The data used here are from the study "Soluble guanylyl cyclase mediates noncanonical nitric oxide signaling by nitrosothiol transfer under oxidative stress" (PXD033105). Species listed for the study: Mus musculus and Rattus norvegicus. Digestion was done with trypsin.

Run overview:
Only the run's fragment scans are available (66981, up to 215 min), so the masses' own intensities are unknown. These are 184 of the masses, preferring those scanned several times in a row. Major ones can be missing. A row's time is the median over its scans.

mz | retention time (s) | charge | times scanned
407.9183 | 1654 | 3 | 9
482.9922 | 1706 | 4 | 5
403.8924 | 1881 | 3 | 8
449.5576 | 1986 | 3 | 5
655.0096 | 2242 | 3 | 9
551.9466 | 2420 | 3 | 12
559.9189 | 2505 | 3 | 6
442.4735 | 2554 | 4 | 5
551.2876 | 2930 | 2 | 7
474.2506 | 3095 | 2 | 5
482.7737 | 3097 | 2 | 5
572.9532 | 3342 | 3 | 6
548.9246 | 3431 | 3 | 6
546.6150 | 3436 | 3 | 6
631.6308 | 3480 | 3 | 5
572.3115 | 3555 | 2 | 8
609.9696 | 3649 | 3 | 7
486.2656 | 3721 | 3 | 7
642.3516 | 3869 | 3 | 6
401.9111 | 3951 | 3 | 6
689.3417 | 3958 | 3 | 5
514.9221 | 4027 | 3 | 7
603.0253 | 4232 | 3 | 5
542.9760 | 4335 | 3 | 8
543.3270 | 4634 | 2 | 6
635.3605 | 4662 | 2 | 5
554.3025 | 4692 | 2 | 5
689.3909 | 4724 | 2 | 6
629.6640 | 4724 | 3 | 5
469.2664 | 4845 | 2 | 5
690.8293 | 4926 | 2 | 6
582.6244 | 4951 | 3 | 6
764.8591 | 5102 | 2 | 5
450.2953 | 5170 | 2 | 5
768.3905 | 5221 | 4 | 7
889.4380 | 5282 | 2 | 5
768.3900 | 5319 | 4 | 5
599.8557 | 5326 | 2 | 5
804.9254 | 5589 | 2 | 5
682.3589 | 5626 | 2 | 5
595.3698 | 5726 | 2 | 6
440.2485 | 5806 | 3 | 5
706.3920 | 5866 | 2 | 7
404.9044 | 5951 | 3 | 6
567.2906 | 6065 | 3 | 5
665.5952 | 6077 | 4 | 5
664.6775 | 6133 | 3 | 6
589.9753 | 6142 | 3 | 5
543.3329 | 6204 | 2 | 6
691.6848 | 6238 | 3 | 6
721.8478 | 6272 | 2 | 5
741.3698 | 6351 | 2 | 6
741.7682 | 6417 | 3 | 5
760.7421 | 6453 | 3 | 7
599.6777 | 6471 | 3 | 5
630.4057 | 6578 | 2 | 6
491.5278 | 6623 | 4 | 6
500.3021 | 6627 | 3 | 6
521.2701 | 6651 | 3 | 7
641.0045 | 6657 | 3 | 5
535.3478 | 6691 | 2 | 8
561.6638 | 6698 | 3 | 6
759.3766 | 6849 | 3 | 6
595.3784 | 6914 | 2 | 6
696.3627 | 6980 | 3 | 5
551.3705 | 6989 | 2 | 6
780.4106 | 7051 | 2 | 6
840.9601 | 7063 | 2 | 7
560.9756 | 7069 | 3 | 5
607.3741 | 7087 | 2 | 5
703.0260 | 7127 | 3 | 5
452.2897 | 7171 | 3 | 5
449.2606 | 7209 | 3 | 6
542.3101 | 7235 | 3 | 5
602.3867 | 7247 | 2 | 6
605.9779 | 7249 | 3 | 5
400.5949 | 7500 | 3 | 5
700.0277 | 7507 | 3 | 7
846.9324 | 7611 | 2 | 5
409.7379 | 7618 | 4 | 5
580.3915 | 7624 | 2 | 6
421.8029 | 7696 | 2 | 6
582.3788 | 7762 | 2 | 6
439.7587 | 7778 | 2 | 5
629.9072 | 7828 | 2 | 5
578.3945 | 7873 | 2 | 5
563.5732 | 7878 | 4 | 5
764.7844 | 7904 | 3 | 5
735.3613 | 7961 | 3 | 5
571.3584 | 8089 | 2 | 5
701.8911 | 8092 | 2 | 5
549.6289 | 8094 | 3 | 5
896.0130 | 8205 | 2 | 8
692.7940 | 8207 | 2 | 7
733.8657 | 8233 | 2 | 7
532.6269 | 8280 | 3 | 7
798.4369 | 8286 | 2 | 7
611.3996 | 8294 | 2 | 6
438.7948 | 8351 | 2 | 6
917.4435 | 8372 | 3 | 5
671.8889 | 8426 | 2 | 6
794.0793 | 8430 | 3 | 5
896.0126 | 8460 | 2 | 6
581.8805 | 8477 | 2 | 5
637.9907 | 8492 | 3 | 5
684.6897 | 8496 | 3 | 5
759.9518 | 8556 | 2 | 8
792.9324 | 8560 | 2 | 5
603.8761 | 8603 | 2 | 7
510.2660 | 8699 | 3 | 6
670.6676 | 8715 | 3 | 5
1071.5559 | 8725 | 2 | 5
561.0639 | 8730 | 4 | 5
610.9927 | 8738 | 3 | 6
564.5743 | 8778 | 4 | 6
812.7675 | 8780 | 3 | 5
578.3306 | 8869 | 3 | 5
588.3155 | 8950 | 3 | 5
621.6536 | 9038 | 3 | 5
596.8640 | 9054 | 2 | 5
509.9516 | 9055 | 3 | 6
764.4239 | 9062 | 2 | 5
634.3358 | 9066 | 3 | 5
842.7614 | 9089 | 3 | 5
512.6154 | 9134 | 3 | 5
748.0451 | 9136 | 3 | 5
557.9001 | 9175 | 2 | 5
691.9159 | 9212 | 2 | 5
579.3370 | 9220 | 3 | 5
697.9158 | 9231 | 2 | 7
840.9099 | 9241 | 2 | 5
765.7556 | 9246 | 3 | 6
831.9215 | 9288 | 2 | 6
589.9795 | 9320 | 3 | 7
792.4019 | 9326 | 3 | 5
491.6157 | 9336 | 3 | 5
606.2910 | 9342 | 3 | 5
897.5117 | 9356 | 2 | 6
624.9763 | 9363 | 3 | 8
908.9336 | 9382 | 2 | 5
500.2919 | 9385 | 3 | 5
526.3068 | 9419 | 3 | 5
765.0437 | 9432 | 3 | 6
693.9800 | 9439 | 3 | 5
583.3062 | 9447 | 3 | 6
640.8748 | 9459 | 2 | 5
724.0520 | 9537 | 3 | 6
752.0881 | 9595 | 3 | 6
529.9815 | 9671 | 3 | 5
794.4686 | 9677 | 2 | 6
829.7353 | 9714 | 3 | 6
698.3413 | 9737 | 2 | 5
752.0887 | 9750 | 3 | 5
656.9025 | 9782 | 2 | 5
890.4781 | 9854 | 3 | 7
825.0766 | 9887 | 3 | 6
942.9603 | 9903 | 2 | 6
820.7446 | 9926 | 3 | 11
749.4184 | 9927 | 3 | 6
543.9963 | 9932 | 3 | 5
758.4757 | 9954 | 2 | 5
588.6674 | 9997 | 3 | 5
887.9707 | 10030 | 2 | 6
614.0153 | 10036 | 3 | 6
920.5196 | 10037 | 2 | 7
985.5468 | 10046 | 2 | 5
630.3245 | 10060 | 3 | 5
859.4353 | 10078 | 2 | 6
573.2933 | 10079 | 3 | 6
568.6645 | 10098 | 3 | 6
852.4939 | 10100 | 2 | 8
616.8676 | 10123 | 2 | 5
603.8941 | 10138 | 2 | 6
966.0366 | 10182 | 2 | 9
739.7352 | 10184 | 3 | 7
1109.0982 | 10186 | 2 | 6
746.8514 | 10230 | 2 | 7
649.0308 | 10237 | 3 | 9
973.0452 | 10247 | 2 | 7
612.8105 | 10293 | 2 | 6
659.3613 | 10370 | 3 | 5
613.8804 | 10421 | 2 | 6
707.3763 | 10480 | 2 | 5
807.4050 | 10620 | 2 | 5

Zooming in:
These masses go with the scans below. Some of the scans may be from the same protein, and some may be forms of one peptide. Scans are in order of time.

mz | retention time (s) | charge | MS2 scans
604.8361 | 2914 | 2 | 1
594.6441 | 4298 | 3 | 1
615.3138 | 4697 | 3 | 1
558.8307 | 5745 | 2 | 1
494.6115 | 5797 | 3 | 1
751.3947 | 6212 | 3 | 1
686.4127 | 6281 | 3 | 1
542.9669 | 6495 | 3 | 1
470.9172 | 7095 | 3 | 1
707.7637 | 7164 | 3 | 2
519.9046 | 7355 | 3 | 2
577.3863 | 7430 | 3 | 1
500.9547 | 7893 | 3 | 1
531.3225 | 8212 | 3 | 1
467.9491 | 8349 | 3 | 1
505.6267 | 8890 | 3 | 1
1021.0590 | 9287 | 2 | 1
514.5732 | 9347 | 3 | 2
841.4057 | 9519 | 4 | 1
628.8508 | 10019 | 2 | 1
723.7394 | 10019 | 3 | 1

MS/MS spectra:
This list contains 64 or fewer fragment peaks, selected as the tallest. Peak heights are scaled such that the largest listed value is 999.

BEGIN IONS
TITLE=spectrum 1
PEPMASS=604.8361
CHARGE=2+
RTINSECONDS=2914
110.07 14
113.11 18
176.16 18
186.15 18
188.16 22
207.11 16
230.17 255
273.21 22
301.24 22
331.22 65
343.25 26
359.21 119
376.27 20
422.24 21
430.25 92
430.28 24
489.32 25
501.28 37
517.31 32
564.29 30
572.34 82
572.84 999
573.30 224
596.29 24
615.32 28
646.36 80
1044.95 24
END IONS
Ranked matches:
* [TMT6plex]-EAANAM[Oxidation]K[TMT6plex] | 99%
Matched peaks: 230.17 whole tag, 331.22 a1, 359.21 b1, 376.27 y1, 430.25 b2, 501.28 b3, 572.84 precursor-64^2, 615.32 b4

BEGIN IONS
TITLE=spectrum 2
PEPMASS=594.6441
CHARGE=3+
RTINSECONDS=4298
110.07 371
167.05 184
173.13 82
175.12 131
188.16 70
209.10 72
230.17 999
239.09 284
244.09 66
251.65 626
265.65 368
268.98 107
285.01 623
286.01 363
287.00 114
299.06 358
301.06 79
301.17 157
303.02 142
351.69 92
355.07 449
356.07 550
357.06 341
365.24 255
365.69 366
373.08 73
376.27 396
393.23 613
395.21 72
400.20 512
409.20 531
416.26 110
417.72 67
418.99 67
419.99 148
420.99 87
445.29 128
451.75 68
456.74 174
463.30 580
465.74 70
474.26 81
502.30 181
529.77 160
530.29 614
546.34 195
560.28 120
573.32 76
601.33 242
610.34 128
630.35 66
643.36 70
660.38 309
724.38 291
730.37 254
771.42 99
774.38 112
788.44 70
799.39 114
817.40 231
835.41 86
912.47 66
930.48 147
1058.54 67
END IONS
Ranked matches:
* [TMT6plex]-YHAESLQNM[Oxidation]SK[TMT6plex] | 99%
Matched peaks: 110.07 immonium H, 209.10 int(HA), 230.17 whole tag, 265.65 b2^2, 301.17 b3^2, 365.24 a1, 365.69 b4^2, 376.27 y1, 393.23 b1, 400.20 b5-18^2, 409.20 b5^2, 417.72 y5-18^2, 445.29 y2-18, 456.74 b6-18^2, 463.30 y2, 465.74 b6^2, 474.26 y6-18^2, 502.30 a2, 529.77 b7^2, 530.29 b2, 546.34 y3-64, 601.33 b3, 610.34 y3, 660.38 y4-64, 724.38 y4, 730.37 b4, 788.44 y5-64, 799.39 b5-18, 817.40 b5, 835.41 y5-17, 912.47 b6-18, 930.48 b6, 1058.54 b7

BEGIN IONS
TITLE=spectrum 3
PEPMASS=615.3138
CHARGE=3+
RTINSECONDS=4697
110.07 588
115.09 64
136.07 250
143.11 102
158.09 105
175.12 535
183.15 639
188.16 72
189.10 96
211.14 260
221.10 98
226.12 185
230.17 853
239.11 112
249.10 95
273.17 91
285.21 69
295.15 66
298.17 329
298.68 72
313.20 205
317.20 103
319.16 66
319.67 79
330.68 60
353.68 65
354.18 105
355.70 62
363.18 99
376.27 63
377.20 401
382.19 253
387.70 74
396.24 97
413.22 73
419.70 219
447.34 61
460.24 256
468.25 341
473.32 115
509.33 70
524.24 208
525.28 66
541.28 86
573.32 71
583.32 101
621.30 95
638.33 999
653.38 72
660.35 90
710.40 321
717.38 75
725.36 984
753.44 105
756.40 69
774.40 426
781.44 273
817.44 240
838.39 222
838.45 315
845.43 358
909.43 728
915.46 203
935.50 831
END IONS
Ranked matches:
* [TMT6plex]-M[Oxidation]M[Oxidation]LSGGAPLSPQTHR | 99%
Matched peaks: 110.07 immonium H, 158.09 y1-17, 175.12 y1, 183.15 int(PL-28), 211.14 int(PL), 221.10 int(TH-18), 226.12 int(PQ), 230.17 whole tag, 239.11 int(TH), 295.15 y2-17, 298.17 int(PLS), 319.67 y5^2, 354.18 y6-18^2, 363.18 y6^2, 377.20 b1, 413.22 y3, 460.24 b2-64, 468.25 y8^2, 524.24 b2, 541.28 y4, 573.32 b3-64, 621.30 y5-17, 638.33 y5, 660.35 b4-64, 717.38 b5-64, 725.36 y6, 774.40 b6-64, 838.39 b6, 838.45 y7, 845.43 b7-64, 909.43 b7, 935.50 y8

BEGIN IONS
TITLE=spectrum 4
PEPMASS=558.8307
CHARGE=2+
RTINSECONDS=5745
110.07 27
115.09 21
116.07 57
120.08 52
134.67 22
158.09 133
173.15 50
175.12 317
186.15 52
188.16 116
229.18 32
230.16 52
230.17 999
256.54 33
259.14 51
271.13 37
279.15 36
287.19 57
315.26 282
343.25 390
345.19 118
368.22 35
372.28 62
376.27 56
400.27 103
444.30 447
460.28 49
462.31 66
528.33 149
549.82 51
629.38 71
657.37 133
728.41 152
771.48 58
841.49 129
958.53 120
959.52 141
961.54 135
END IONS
Ranked matches:
* [TMT6plex]-GIQEALTR | 99%
Matched peaks: 158.09 y1-17, 175.12 y1, 230.17 whole tag, 259.14 y2-17, 287.19 b1, 372.28 a2, 400.27 b2, 460.28 y4, 528.33 b3, 549.82 precursor-18^2, 629.38 a4, 657.37 b4, 728.41 b5, 841.49 b6

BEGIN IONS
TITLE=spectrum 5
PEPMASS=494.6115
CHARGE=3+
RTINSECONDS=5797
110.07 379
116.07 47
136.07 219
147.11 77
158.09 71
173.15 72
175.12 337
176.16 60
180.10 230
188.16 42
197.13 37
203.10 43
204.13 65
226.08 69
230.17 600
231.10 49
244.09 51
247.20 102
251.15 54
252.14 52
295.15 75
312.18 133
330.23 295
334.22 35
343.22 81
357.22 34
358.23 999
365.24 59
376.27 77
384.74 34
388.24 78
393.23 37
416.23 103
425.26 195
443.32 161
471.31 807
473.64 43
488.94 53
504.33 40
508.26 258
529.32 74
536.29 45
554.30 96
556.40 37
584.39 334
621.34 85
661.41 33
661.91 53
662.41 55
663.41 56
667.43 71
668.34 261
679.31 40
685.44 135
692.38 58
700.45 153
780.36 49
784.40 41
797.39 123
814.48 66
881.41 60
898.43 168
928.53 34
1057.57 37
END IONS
Ranked matches:
* [TMT6plex]-QLLTENELHR | 99%
Matched peaks: 110.07 immonium H, 158.09 y1-17, 175.12 y1, 203.10 int(TE-28), 226.08 int(EN-18), 230.17 whole tag, 231.10 int(TE), 244.09 int(EN), 251.15 int(LH), 295.15 y2-17, 312.18 y2, 330.23 a1, 358.23 b1, 425.26 y3, 443.32 a2, 471.31 b2, 488.94 precursor-17^3, 536.29 y4-18, 554.30 y4, 556.40 a3, 584.39 b3, 667.43 b4-18, 668.34 y5, 685.44 b4, 780.36 y6-17, 797.39 y6, 814.48 b5, 881.41 y7-17, 898.43 y7, 928.53 b6, 1057.57 b7

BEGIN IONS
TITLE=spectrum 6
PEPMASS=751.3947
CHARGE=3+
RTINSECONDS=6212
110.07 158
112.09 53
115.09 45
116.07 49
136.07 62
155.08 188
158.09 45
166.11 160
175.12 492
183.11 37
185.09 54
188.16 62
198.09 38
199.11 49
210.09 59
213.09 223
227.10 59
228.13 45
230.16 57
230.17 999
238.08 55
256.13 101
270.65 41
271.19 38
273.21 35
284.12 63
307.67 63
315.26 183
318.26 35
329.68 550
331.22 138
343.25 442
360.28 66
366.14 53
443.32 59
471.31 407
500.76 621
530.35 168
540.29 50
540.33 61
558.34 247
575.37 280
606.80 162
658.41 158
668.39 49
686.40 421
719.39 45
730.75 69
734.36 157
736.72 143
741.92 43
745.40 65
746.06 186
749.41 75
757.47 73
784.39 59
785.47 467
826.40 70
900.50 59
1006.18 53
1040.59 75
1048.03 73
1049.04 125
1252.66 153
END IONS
Ranked matches:
* [TMT6plex]-LQSQVPGTPDAGVDTPERR | 99%
Matched peaks: 112.09 immonium R-17, 155.08 int(PG), 158.09 y1-17, 166.11 y2^2, 175.12 y1, 185.09 int(PD-28), 199.11 int(TP), 213.09 int(PD), 227.10 int(PE), 228.13 int(QV), 230.17 whole tag, 256.13 int(PGT), 270.65 y4-17^2, 284.12 int(PDA), 315.26 a1, 329.68 y5^2, 331.22 y2, 343.25 b1, 443.32 a2, 471.31 b2, 500.76 y9^2, 530.35 a3, 540.29 y4-17, 540.33 b3-18, 558.34 b3, 606.80 y11^2, 658.41 a4, 668.39 b4-18, 686.40 b4, 734.36 y14^2, 745.40 precursor-18^3, 757.47 a5, 785.47 b5, 1040.59 b8, 1252.66 b10

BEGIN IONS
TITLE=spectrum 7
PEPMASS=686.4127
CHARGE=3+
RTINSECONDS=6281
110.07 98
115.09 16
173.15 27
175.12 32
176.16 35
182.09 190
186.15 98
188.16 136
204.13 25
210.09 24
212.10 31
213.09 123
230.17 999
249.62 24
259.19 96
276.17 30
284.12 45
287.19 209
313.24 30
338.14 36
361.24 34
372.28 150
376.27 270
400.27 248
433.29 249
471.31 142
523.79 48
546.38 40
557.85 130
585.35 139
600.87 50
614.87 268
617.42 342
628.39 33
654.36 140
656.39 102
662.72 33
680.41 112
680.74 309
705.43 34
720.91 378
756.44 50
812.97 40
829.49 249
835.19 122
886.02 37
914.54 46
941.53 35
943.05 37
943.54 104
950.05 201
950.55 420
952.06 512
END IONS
Ranked matches:
* [TMT6plex]-GIANATK[TMT6plex]NPDAIGK[TMT6plex] | 99%
Matched peaks: 212.10 int(NP), 213.09 int(PD), 230.17 whole tag, 259.19 a1, 284.12 int(PDA), 287.19 b1, 372.28 a2, 376.27 y1, 400.27 b2, 433.29 y2, 471.31 b3, 546.38 y3, 557.85 b7^2, 585.35 b4, 614.87 b8^2, 617.42 y4, 628.39 a5, 656.39 b5, 680.41 precursor-18^3, 680.74 precursor-17^3, 720.91 b10^2, 756.44 b11^2, 812.97 b12^2, 829.49 y6, 886.02 y13^2, 943.54 y7

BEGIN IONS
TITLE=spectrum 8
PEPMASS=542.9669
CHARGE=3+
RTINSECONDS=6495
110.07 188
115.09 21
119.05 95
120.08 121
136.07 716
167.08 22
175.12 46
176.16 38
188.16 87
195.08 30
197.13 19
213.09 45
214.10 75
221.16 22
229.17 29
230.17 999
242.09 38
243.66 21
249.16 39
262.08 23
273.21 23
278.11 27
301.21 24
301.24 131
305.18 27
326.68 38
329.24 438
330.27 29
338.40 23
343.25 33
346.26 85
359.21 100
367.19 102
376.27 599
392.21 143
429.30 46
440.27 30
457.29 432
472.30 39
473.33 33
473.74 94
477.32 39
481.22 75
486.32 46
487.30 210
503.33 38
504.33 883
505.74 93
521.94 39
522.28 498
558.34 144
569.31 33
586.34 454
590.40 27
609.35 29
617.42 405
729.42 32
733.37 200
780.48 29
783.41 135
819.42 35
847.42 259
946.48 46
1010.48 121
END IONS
Ranked matches:
* [TMT6plex]-VQEM[Oxidation]NYIQK[TMT6plex] | 99%
Matched peaks: 136.07 immonium Y, 230.17 whole tag, 262.08 int(M[Oxidation]N), 278.11 int(NY), 301.24 a1, 329.24 b1, 376.27 y1, 429.30 a2, 440.27 b2-17, 457.29 b2, 486.32 y2-18, 487.30 y2-17, 504.33 y2, 558.34 a3, 569.31 b3-17, 586.34 b3, 617.42 y3, 733.37 b4, 780.48 y4, 783.41 b5-64, 819.42 a5, 847.42 b5, 946.48 b6-64, 1010.48 b6

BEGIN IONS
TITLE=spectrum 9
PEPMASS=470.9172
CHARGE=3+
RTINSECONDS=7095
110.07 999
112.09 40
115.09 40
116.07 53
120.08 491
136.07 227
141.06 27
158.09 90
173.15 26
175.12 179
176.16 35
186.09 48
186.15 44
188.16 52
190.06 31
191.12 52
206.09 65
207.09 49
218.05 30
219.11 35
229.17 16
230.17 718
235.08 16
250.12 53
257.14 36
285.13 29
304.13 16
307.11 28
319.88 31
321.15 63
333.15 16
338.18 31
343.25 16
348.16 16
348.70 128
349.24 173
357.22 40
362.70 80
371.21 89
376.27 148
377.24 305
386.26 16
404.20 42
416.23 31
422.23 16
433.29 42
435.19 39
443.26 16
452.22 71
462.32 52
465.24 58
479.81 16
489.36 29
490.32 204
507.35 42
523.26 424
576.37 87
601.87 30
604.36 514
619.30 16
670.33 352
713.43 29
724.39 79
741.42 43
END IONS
Ranked matches:
* [TMT6plex]-FLNHFANYR | 99%
Matched peaks: 110.07 immonium H, 112.09 immonium R-17, 120.08 immonium F, 136.07 immonium Y, 158.09 y1-17, 175.12 y1, 186.09 int(AN), 191.12 int(FA-28), 219.11 int(FA), 230.17 whole tag, 257.14 int(HF-28), 285.13 int(HF), 321.15 y2-17, 333.15 int(FAN), 338.18 y2, 349.24 a1, 362.70 b4-17^2, 371.21 b4^2, 377.24 b1, 404.20 y6^2, 452.22 y3, 462.32 a2, 465.24 precursor-17^3, 490.32 b2, 523.26 y4, 576.37 a3, 604.36 b3, 670.33 y5, 713.43 a4, 724.39 b4-17, 741.42 b4

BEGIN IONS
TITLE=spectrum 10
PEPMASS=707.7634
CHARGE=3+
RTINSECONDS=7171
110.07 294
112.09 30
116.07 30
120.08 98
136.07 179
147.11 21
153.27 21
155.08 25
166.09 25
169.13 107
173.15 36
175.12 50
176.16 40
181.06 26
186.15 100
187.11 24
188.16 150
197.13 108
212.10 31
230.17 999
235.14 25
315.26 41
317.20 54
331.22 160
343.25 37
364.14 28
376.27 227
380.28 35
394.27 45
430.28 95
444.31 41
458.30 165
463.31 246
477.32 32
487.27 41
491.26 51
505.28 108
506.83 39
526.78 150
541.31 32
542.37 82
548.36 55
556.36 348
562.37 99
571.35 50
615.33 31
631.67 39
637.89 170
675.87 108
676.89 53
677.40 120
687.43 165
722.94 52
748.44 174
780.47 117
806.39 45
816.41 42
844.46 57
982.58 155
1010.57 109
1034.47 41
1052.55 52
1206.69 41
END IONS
Ranked matches:
* [TMT6plex]-TVK[TMT6plex]QPVYVADVSK[TMT6plex] | 99%
Matched peaks: 136.07 immonium Y, 169.13 int(PV-28), 187.11 int(VS), 197.13 int(PV), 230.17 whole tag, 331.22 b1, 376.27 y1, 394.27 b3^2, 430.28 b2, 458.30 b4^2, 463.31 y2, 506.83 b5^2, 556.36 b6^2, 562.37 y3, 637.89 b7^2, 677.40 y4, 687.43 b8^2, 722.94 b9^2, 748.44 y5, 780.47 b10^2, 1010.57 y7, 1206.69 y9

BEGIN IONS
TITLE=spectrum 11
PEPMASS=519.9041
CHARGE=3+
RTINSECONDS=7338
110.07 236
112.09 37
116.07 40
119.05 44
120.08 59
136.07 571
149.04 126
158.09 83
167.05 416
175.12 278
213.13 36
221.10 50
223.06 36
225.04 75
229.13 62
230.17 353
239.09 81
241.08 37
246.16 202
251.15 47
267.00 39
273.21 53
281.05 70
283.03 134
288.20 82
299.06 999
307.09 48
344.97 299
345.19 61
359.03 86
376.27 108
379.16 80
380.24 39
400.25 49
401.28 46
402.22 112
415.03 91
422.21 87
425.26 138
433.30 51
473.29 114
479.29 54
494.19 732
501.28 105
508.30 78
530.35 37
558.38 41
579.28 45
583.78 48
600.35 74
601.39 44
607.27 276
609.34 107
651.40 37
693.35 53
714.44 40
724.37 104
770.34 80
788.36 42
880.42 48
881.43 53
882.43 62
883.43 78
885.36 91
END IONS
Ranked matches:
* [TMT6plex]-C[Methylthio]DIYDTM[Oxidation]HLR | 99%
Matched peaks: 110.07 immonium H, 112.09 immonium R-17, 136.07 immonium Y, 158.09 y1-17, 175.12 y1, 213.13 y3^2, 230.17 whole tag, 288.20 y2, 379.16 b1, 425.26 y3, 494.19 b2, 508.30 y4-64, 579.28 a3, 607.27 b3, 609.34 y5-64, 724.37 y6-64, 770.34 b4, 788.36 y6, 885.36 b5

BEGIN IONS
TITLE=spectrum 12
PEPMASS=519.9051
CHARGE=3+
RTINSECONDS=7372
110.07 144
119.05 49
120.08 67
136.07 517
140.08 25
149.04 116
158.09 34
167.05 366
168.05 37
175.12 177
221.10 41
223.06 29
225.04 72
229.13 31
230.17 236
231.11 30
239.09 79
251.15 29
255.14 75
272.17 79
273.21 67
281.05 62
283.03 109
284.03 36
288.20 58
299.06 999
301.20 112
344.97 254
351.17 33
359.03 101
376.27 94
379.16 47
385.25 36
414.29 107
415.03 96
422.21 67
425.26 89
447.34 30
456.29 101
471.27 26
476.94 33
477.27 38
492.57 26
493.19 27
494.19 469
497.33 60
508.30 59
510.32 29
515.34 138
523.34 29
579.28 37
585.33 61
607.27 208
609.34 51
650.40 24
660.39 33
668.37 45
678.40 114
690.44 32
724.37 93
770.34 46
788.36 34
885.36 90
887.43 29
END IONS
The same precursor as scan 11. Recurring here: that scan's b1, b2, b3, b4, b5, y1, y2 and y3.
Ranked matches:
* [TMT6plex]-C[Methylthio]DIYDTM[Oxidation]HLR | 99%
Matched peaks: 110.07 immonium H, 136.07 immonium Y, 158.09 y1-17, 175.12 y1, 230.17 whole tag, 288.20 y2, 351.17 a1, 379.16 b1, 425.26 y3, 494.19 b2, 508.30 y4-64, 579.28 a3, 607.27 b3, 609.34 y5-64, 724.37 y6-64, 770.34 b4, 885.36 b5, 887.43 y7-64

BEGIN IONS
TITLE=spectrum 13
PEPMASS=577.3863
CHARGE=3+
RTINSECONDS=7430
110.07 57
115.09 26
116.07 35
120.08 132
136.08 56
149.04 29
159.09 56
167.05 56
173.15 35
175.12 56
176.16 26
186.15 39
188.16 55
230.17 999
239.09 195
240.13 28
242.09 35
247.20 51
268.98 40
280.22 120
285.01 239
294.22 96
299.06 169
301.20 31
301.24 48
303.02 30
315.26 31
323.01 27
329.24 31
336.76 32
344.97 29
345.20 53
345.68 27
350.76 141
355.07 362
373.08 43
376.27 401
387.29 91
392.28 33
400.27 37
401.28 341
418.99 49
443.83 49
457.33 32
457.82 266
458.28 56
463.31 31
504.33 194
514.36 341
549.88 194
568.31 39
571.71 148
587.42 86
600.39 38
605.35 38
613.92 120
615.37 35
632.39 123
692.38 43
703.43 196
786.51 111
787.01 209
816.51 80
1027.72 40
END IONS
Ranked matches:
* [TMT6plex]-K[TMT6plex]LTLLAQQK[TMT6plex] | 99%
Matched peaks: 230.17 whole tag, 294.22 b1^2, 350.76 b2^2, 376.27 y1, 392.28 b3-18^2, 401.28 b3^2, 457.82 b4^2, 504.33 y2, 514.36 b5^2, 549.88 b6^2, 571.71 precursor-17^3, 587.42 b1, 613.92 b7^2, 615.37 y3-17, 632.39 y3, 703.43 y4, 816.51 y5, 1027.72 b5

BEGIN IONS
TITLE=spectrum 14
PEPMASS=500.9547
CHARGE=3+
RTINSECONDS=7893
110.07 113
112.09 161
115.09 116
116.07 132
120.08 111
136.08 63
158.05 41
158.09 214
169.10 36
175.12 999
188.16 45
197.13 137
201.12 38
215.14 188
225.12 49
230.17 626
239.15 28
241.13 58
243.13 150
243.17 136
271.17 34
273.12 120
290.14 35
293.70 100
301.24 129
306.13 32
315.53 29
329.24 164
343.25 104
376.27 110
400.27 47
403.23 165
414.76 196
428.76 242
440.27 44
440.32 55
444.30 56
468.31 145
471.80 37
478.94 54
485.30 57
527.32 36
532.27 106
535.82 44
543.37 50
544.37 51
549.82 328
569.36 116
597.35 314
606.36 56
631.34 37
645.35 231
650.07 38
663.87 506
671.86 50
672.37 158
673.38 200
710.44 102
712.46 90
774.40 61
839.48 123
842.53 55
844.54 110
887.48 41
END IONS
Ranked matches:
* [TMT6plex]-VRELELELDR | 99%
Matched peaks: 112.09 immonium R-17, 158.09 y1-17, 175.12 y1, 215.14 int(EL-28), 225.12 int(EL-18), 230.17 whole tag, 243.13 int(EL), 243.17 b2^2, 273.12 y2-17, 290.14 y2, 301.24 a1, 329.24 b1, 403.23 y3, 428.76 b5^2, 468.31 b2-17, 485.30 b6^2, 532.27 y4, 549.82 b7^2, 597.35 b3-17, 606.36 b8^2, 645.35 y5, 663.87 b9^2, 710.44 b4-17, 774.40 y6, 839.48 b5-17, 887.48 y7

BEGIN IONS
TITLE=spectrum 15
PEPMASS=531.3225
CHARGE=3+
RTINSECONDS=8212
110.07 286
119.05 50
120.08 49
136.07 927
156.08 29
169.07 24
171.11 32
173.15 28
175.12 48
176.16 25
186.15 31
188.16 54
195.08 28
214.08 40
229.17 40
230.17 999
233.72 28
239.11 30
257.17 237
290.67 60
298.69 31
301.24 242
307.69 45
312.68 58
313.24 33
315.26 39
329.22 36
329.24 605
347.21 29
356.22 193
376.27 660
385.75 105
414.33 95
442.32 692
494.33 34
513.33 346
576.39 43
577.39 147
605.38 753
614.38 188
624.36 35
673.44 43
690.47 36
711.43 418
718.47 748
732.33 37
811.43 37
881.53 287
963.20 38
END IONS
Ranked matches:
* [TMT6plex]-VLYLYPTHK[TMT6plex] | 99%
Matched peaks: 110.07 immonium H, 136.07 immonium Y, 230.17 whole tag, 239.11 int(TH), 257.17 y2^2, 298.69 y3-18^2, 301.24 a1, 307.69 y3^2, 329.24 b1, 347.21 y4-18^2, 356.22 y4^2, 376.27 y1, 414.33 a2, 442.32 b2, 513.33 y2, 577.39 a3, 605.38 b3, 614.38 y3, 690.47 a4, 711.43 y4, 718.47 b4, 881.53 b5

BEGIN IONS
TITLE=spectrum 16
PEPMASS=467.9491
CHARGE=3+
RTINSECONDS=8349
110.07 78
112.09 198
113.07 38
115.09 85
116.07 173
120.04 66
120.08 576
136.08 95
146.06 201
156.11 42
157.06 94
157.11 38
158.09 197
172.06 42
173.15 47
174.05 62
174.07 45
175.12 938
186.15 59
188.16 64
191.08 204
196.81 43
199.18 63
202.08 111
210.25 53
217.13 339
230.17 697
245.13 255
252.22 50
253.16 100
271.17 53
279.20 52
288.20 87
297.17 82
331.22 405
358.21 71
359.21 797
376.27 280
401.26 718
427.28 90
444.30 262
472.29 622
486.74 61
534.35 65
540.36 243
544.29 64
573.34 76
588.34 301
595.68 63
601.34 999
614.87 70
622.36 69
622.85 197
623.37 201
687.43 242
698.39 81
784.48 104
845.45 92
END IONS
Ranked matches:
* [TMT6plex]-ELEPFLLRR | 99%
Matched peaks: 112.09 immonium R-17, 120.08 immonium F, 157.11 y1-18, 158.09 y1-17, 175.12 y1, 217.13 int(PF-28), 230.17 whole tag, 245.13 int(PF), 279.20 y4^2, 331.22 y2, 358.21 int(PFL), 359.21 b1, 401.26 y6^2, 427.28 y3-17, 444.30 y3, 472.29 b2, 540.36 y4-17, 573.34 a3, 601.34 b3, 687.43 y5-17, 698.39 b4, 784.48 y6-17, 845.45 b5

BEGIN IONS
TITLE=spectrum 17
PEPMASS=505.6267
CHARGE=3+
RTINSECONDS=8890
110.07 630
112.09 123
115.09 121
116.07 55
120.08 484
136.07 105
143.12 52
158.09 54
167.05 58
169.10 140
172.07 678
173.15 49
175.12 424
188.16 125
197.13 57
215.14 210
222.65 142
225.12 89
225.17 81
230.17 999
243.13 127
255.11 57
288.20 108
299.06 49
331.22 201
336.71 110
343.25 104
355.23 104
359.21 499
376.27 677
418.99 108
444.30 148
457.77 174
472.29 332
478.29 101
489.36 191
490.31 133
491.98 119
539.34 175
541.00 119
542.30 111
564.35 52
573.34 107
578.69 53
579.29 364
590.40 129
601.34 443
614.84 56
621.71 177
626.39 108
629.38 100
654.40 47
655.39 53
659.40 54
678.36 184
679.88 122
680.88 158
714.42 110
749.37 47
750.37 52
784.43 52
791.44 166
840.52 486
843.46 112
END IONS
Ranked matches:
* [TMT6plex]-ELELELDRLR | 99%
Matched peaks: 112.09 immonium R-17, 158.09 y1-17, 175.12 y1, 222.65 y3^2, 230.17 whole tag, 288.20 y2, 331.22 a1, 336.71 y5^2, 359.21 b1, 444.30 y3, 457.77 y7^2, 472.29 b2, 542.30 y4-17, 573.34 a3, 601.34 b3, 654.40 y5-18, 655.39 y5-17, 714.42 b4, 784.43 y6-17, 843.46 b5

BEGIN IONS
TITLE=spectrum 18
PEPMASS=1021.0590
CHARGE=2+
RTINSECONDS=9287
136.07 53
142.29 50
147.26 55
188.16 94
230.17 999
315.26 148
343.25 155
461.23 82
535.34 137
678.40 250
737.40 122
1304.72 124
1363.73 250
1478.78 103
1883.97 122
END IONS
Ranked matches:
* [TMT6plex]-IGYSSPLTLSDQSSK[TMT6plex] | 90%
Matched peaks: 136.07 immonium Y, 230.17 whole tag, 315.26 a1, 343.25 b1, 535.34 a3, 678.40 y4, 737.40 b5, 1304.72 y10, 1363.73 b11, 1478.78 y12

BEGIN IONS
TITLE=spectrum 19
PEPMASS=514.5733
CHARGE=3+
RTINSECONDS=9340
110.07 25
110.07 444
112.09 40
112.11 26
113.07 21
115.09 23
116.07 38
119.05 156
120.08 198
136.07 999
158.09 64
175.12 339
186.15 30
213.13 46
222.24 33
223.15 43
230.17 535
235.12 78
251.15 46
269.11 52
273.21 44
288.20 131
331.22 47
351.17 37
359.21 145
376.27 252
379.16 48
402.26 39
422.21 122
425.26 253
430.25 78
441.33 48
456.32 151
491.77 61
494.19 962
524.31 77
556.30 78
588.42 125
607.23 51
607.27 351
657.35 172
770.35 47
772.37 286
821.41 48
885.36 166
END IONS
Relative to scan 11, this peptide measures about 15.99 Da lighter. Recurring here: that scan's b1, b2, b3, b5, y1, y2, y3 and y3^2. Moved by the same mass: that scan's y6 to 772.37.
Ranked matches:
* [TMT6plex]-C[Methylthio]DIYDTMHLR | 99%
Matched peaks: 110.07 immonium H, 112.09 immonium R-17, 136.07 immonium Y, 158.09 y1-17, 175.12 y1, 213.13 y3^2, 223.15 int(HL-28), 230.17 whole tag, 251.15 int(HL), 269.11 int(MH), 288.20 y2, 351.17 a1, 379.16 b1, 425.26 y3, 494.19 b2, 556.30 y4, 607.27 b3, 657.35 y5, 772.37 y6, 885.36 b5

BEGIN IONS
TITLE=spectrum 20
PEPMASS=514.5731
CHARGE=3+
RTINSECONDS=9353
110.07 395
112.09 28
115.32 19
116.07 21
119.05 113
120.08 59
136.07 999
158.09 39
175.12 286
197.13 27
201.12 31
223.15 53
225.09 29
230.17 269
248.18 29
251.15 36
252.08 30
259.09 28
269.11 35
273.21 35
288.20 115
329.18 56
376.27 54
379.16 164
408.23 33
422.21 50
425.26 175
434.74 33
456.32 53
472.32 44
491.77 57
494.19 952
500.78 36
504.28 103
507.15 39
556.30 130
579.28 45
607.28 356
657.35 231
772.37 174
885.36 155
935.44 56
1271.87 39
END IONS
Same precursor as scan 19 and at about the same time. The peaks in common include scan 19's b3, b5, y1, y2, y3, y4, y5 and y6.
Ranked matches:
* [TMT6plex]-C[Methylthio]DIYDTMHLR | 99%
Matched peaks: 110.07 immonium H, 112.09 immonium R-17, 136.07 immonium Y, 158.09 y1-17, 175.12 y1, 223.15 int(HL-28), 230.17 whole tag, 251.15 int(HL), 269.11 int(MH), 288.20 y2, 329.18 y5^2, 379.16 b1, 408.23 y3-17, 425.26 y3, 494.19 b2, 556.30 y4, 579.28 a3, 607.28 b3, 657.35 y5, 772.37 y6, 885.36 b5, 935.44 y7

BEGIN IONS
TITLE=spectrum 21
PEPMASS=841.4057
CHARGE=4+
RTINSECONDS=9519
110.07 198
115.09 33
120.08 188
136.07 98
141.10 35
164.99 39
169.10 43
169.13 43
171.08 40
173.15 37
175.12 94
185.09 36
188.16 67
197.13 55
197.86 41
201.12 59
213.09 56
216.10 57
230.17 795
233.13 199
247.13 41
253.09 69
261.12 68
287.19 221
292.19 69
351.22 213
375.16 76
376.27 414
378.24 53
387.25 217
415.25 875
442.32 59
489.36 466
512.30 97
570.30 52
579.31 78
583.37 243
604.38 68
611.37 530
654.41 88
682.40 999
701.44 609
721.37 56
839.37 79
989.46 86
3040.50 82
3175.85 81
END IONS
Ranked matches:
* [TMT6plex]-GQPVAPYNTTQFLM[Oxidation]DDHDQEEPDLK[TMT6plex] | 90%
Matched peaks: 110.07 immonium H, 120.08 immonium F, 136.07 immonium Y, 141.10 int(AP-28), 169.10 int(AP), 169.13 int(PV-28), 185.09 int(PD-28), 197.13 int(PV), 213.09 int(PD), 216.10 int(NT), 230.17 whole tag, 233.13 int(PY-28), 253.09 int(DH), 261.12 int(PY), 287.19 b1, 351.22 y4^2, 375.16 int(PYN), 376.27 y1, 387.25 a2, 415.25 b2, 489.36 y2, 512.30 b3, 583.37 a4, 604.38 y3, 611.37 b4, 654.41 a5, 682.40 b5, 701.44 y4

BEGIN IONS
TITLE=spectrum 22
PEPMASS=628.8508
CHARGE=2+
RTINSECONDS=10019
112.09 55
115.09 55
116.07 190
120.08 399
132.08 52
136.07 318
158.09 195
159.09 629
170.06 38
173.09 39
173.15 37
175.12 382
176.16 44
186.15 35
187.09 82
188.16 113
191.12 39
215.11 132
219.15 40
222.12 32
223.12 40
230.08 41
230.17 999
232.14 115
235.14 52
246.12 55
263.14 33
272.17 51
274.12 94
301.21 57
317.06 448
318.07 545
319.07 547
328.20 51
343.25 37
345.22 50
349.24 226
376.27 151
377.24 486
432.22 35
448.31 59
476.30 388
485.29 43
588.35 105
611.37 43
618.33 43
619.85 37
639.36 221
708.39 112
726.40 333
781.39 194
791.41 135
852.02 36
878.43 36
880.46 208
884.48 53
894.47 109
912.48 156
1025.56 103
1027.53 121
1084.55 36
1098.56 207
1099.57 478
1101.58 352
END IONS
Ranked matches:
* [TMT6plex]-FVYSWIGR | 99%
Matched peaks: 112.09 immonium R-17, 120.08 immonium F, 136.07 immonium Y, 158.09 y1-17, 159.09 immonium W, 175.12 y1, 215.11 y2-17, 230.17 whole tag, 232.14 y2, 235.14 int(VY-28), 246.12 int(SW-28), 263.14 int(VY), 274.12 int(SW), 328.20 y3-17, 345.22 y3, 349.24 a1, 377.24 b1, 432.22 y7-17^2, 448.31 a2, 476.30 b2, 611.37 a3, 618.33 y5, 619.85 precursor-18^2, 639.36 b3, 708.39 b4-18, 726.40 b4, 781.39 y6, 880.46 y7, 884.48 a5, 894.47 b5-18, 912.48 b5, 1025.56 b6

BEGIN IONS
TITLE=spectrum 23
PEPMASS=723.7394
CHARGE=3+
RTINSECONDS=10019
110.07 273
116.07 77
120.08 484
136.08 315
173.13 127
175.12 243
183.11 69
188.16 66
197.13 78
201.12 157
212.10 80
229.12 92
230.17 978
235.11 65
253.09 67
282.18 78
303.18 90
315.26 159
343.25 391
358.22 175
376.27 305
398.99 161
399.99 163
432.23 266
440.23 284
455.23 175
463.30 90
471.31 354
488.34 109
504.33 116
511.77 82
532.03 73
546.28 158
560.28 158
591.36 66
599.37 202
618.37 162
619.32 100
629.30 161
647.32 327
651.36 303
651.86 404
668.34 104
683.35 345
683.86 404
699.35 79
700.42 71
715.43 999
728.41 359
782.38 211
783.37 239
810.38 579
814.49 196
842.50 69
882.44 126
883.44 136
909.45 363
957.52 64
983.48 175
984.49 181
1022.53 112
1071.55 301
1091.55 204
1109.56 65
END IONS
Ranked matches:
* [TMT6plex]-SDQSYVISFVVPNQK[TMT6plex] | 90%
Matched peaks: 120.08 immonium F, 136.08 immonium Y, 230.17 whole tag, 358.22 y4^2, 376.27 y1, 432.23 b2, 504.33 y2, 560.28 b3, 618.37 y3, 619.32 a4, 629.30 b4-18, 647.32 b4, 715.43 y4, 782.38 a5, 810.38 b5, 814.49 y5, 909.45 b6, 1022.53 b7, 1091.55 b8-18, 1109.56 b8

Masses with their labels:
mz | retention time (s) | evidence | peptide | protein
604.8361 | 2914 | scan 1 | [TMT6plex]-EAANAM[Oxidation]K[TMT6plex] | Acsl4
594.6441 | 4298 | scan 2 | [TMT6plex]-YHAESLQNM[Oxidation]SK[TMT6plex] | Hexim1
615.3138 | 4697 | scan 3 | [TMT6plex]-M[Oxidation]M[Oxidation]LSGGAPLSPQTHR | Acsl4
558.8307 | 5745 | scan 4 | [TMT6plex]-GIQEALTR | Zgpat
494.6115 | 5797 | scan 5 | [TMT6plex]-QLLTENELHR | Hexim1
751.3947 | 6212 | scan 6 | [TMT6plex]-LQSQVPGTPDAGVDTPERR | Zgpat
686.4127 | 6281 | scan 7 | [TMT6plex]-GIANATK[TMT6plex]NPDAIGK[TMT6plex] | Ndufa9
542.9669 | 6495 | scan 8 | [TMT6plex]-VQEM[Oxidation]NYIQK[TMT6plex] | Acsl4
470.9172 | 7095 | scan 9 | [TMT6plex]-FLNHFANYR | Ndufa9
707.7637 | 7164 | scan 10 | [TMT6plex]-TVK[TMT6plex]QPVYVADVSK[TMT6plex] | Ndufa9
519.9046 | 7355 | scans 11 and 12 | [TMT6plex]-C[Methylthio]DIYDTM[Oxidation]HLR | Ndufa9
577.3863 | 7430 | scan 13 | [TMT6plex]-K[TMT6plex]LTLLAQQK[TMT6plex] | Acsl4
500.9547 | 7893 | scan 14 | [TMT6plex]-VRELELELDR | Hexim1
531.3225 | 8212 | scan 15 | [TMT6plex]-VLYLYPTHK[TMT6plex] | Zgpat
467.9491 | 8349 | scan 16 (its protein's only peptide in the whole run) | [TMT6plex]-ELEPFLLRR | Chd1 (rests on one peptide)
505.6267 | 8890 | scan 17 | [TMT6plex]-ELELELDRLR | Hexim1
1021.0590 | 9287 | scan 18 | [TMT6plex]-IGYSSPLTLSDQSSK[TMT6plex] | Acsl4
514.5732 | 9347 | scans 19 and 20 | [TMT6plex]-C[Methylthio]DIYDTMHLR | Ndufa9
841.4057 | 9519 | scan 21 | [TMT6plex]-GQPVAPYNTTQFLM[Oxidation]DDHDQEEPDLK[TMT6plex] | Hexim1
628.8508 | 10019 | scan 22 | [TMT6plex]-FVYSWIGR | Ndufa9
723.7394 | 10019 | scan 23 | [TMT6plex]-SDQSYVISFVVPNQK[TMT6plex] | Acsl4

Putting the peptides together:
- Scans 1, 3, 8, 13, 18 and 23: 6 peptides of Long-chain-fatty-acid--CoA ligase 4 (Acsl4, O35547, Rattus norvegicus). These scans cover residues 340-354, 389-397, 438-452, 607-630 and 655-661 of its 711 residues.
- Scans 2, 5, 14, 17 and 21: 5 peptides of Protein HEXIM1 (Hexim1, Q5M9G1, Rattus norvegicus). These scans cover residues 194-218, 271-281, 319-330 and 335-344 of its 356 residues.
- Scans 4, 6 and 15: 3 peptides of Zinc finger CCCH-type with G patch domain-containing protein (Zgpat, Q5PPF5, Rattus norvegicus). These scans cover residues 162-170, 398-416 and 451-458 of its 507 residues.
- Scans 7, 9, 10, 11, 12, 19, 20 and 22: 5 peptides of NADH dehydrogenase [ubiquinone] 1 alpha subcomplex subunit 9, mitochondrial (Ndufa9, Q5BK63, Rattus norvegicus). These scans cover residues 86-95, 213-221, 235-261 and 296-303 of its 377 residues.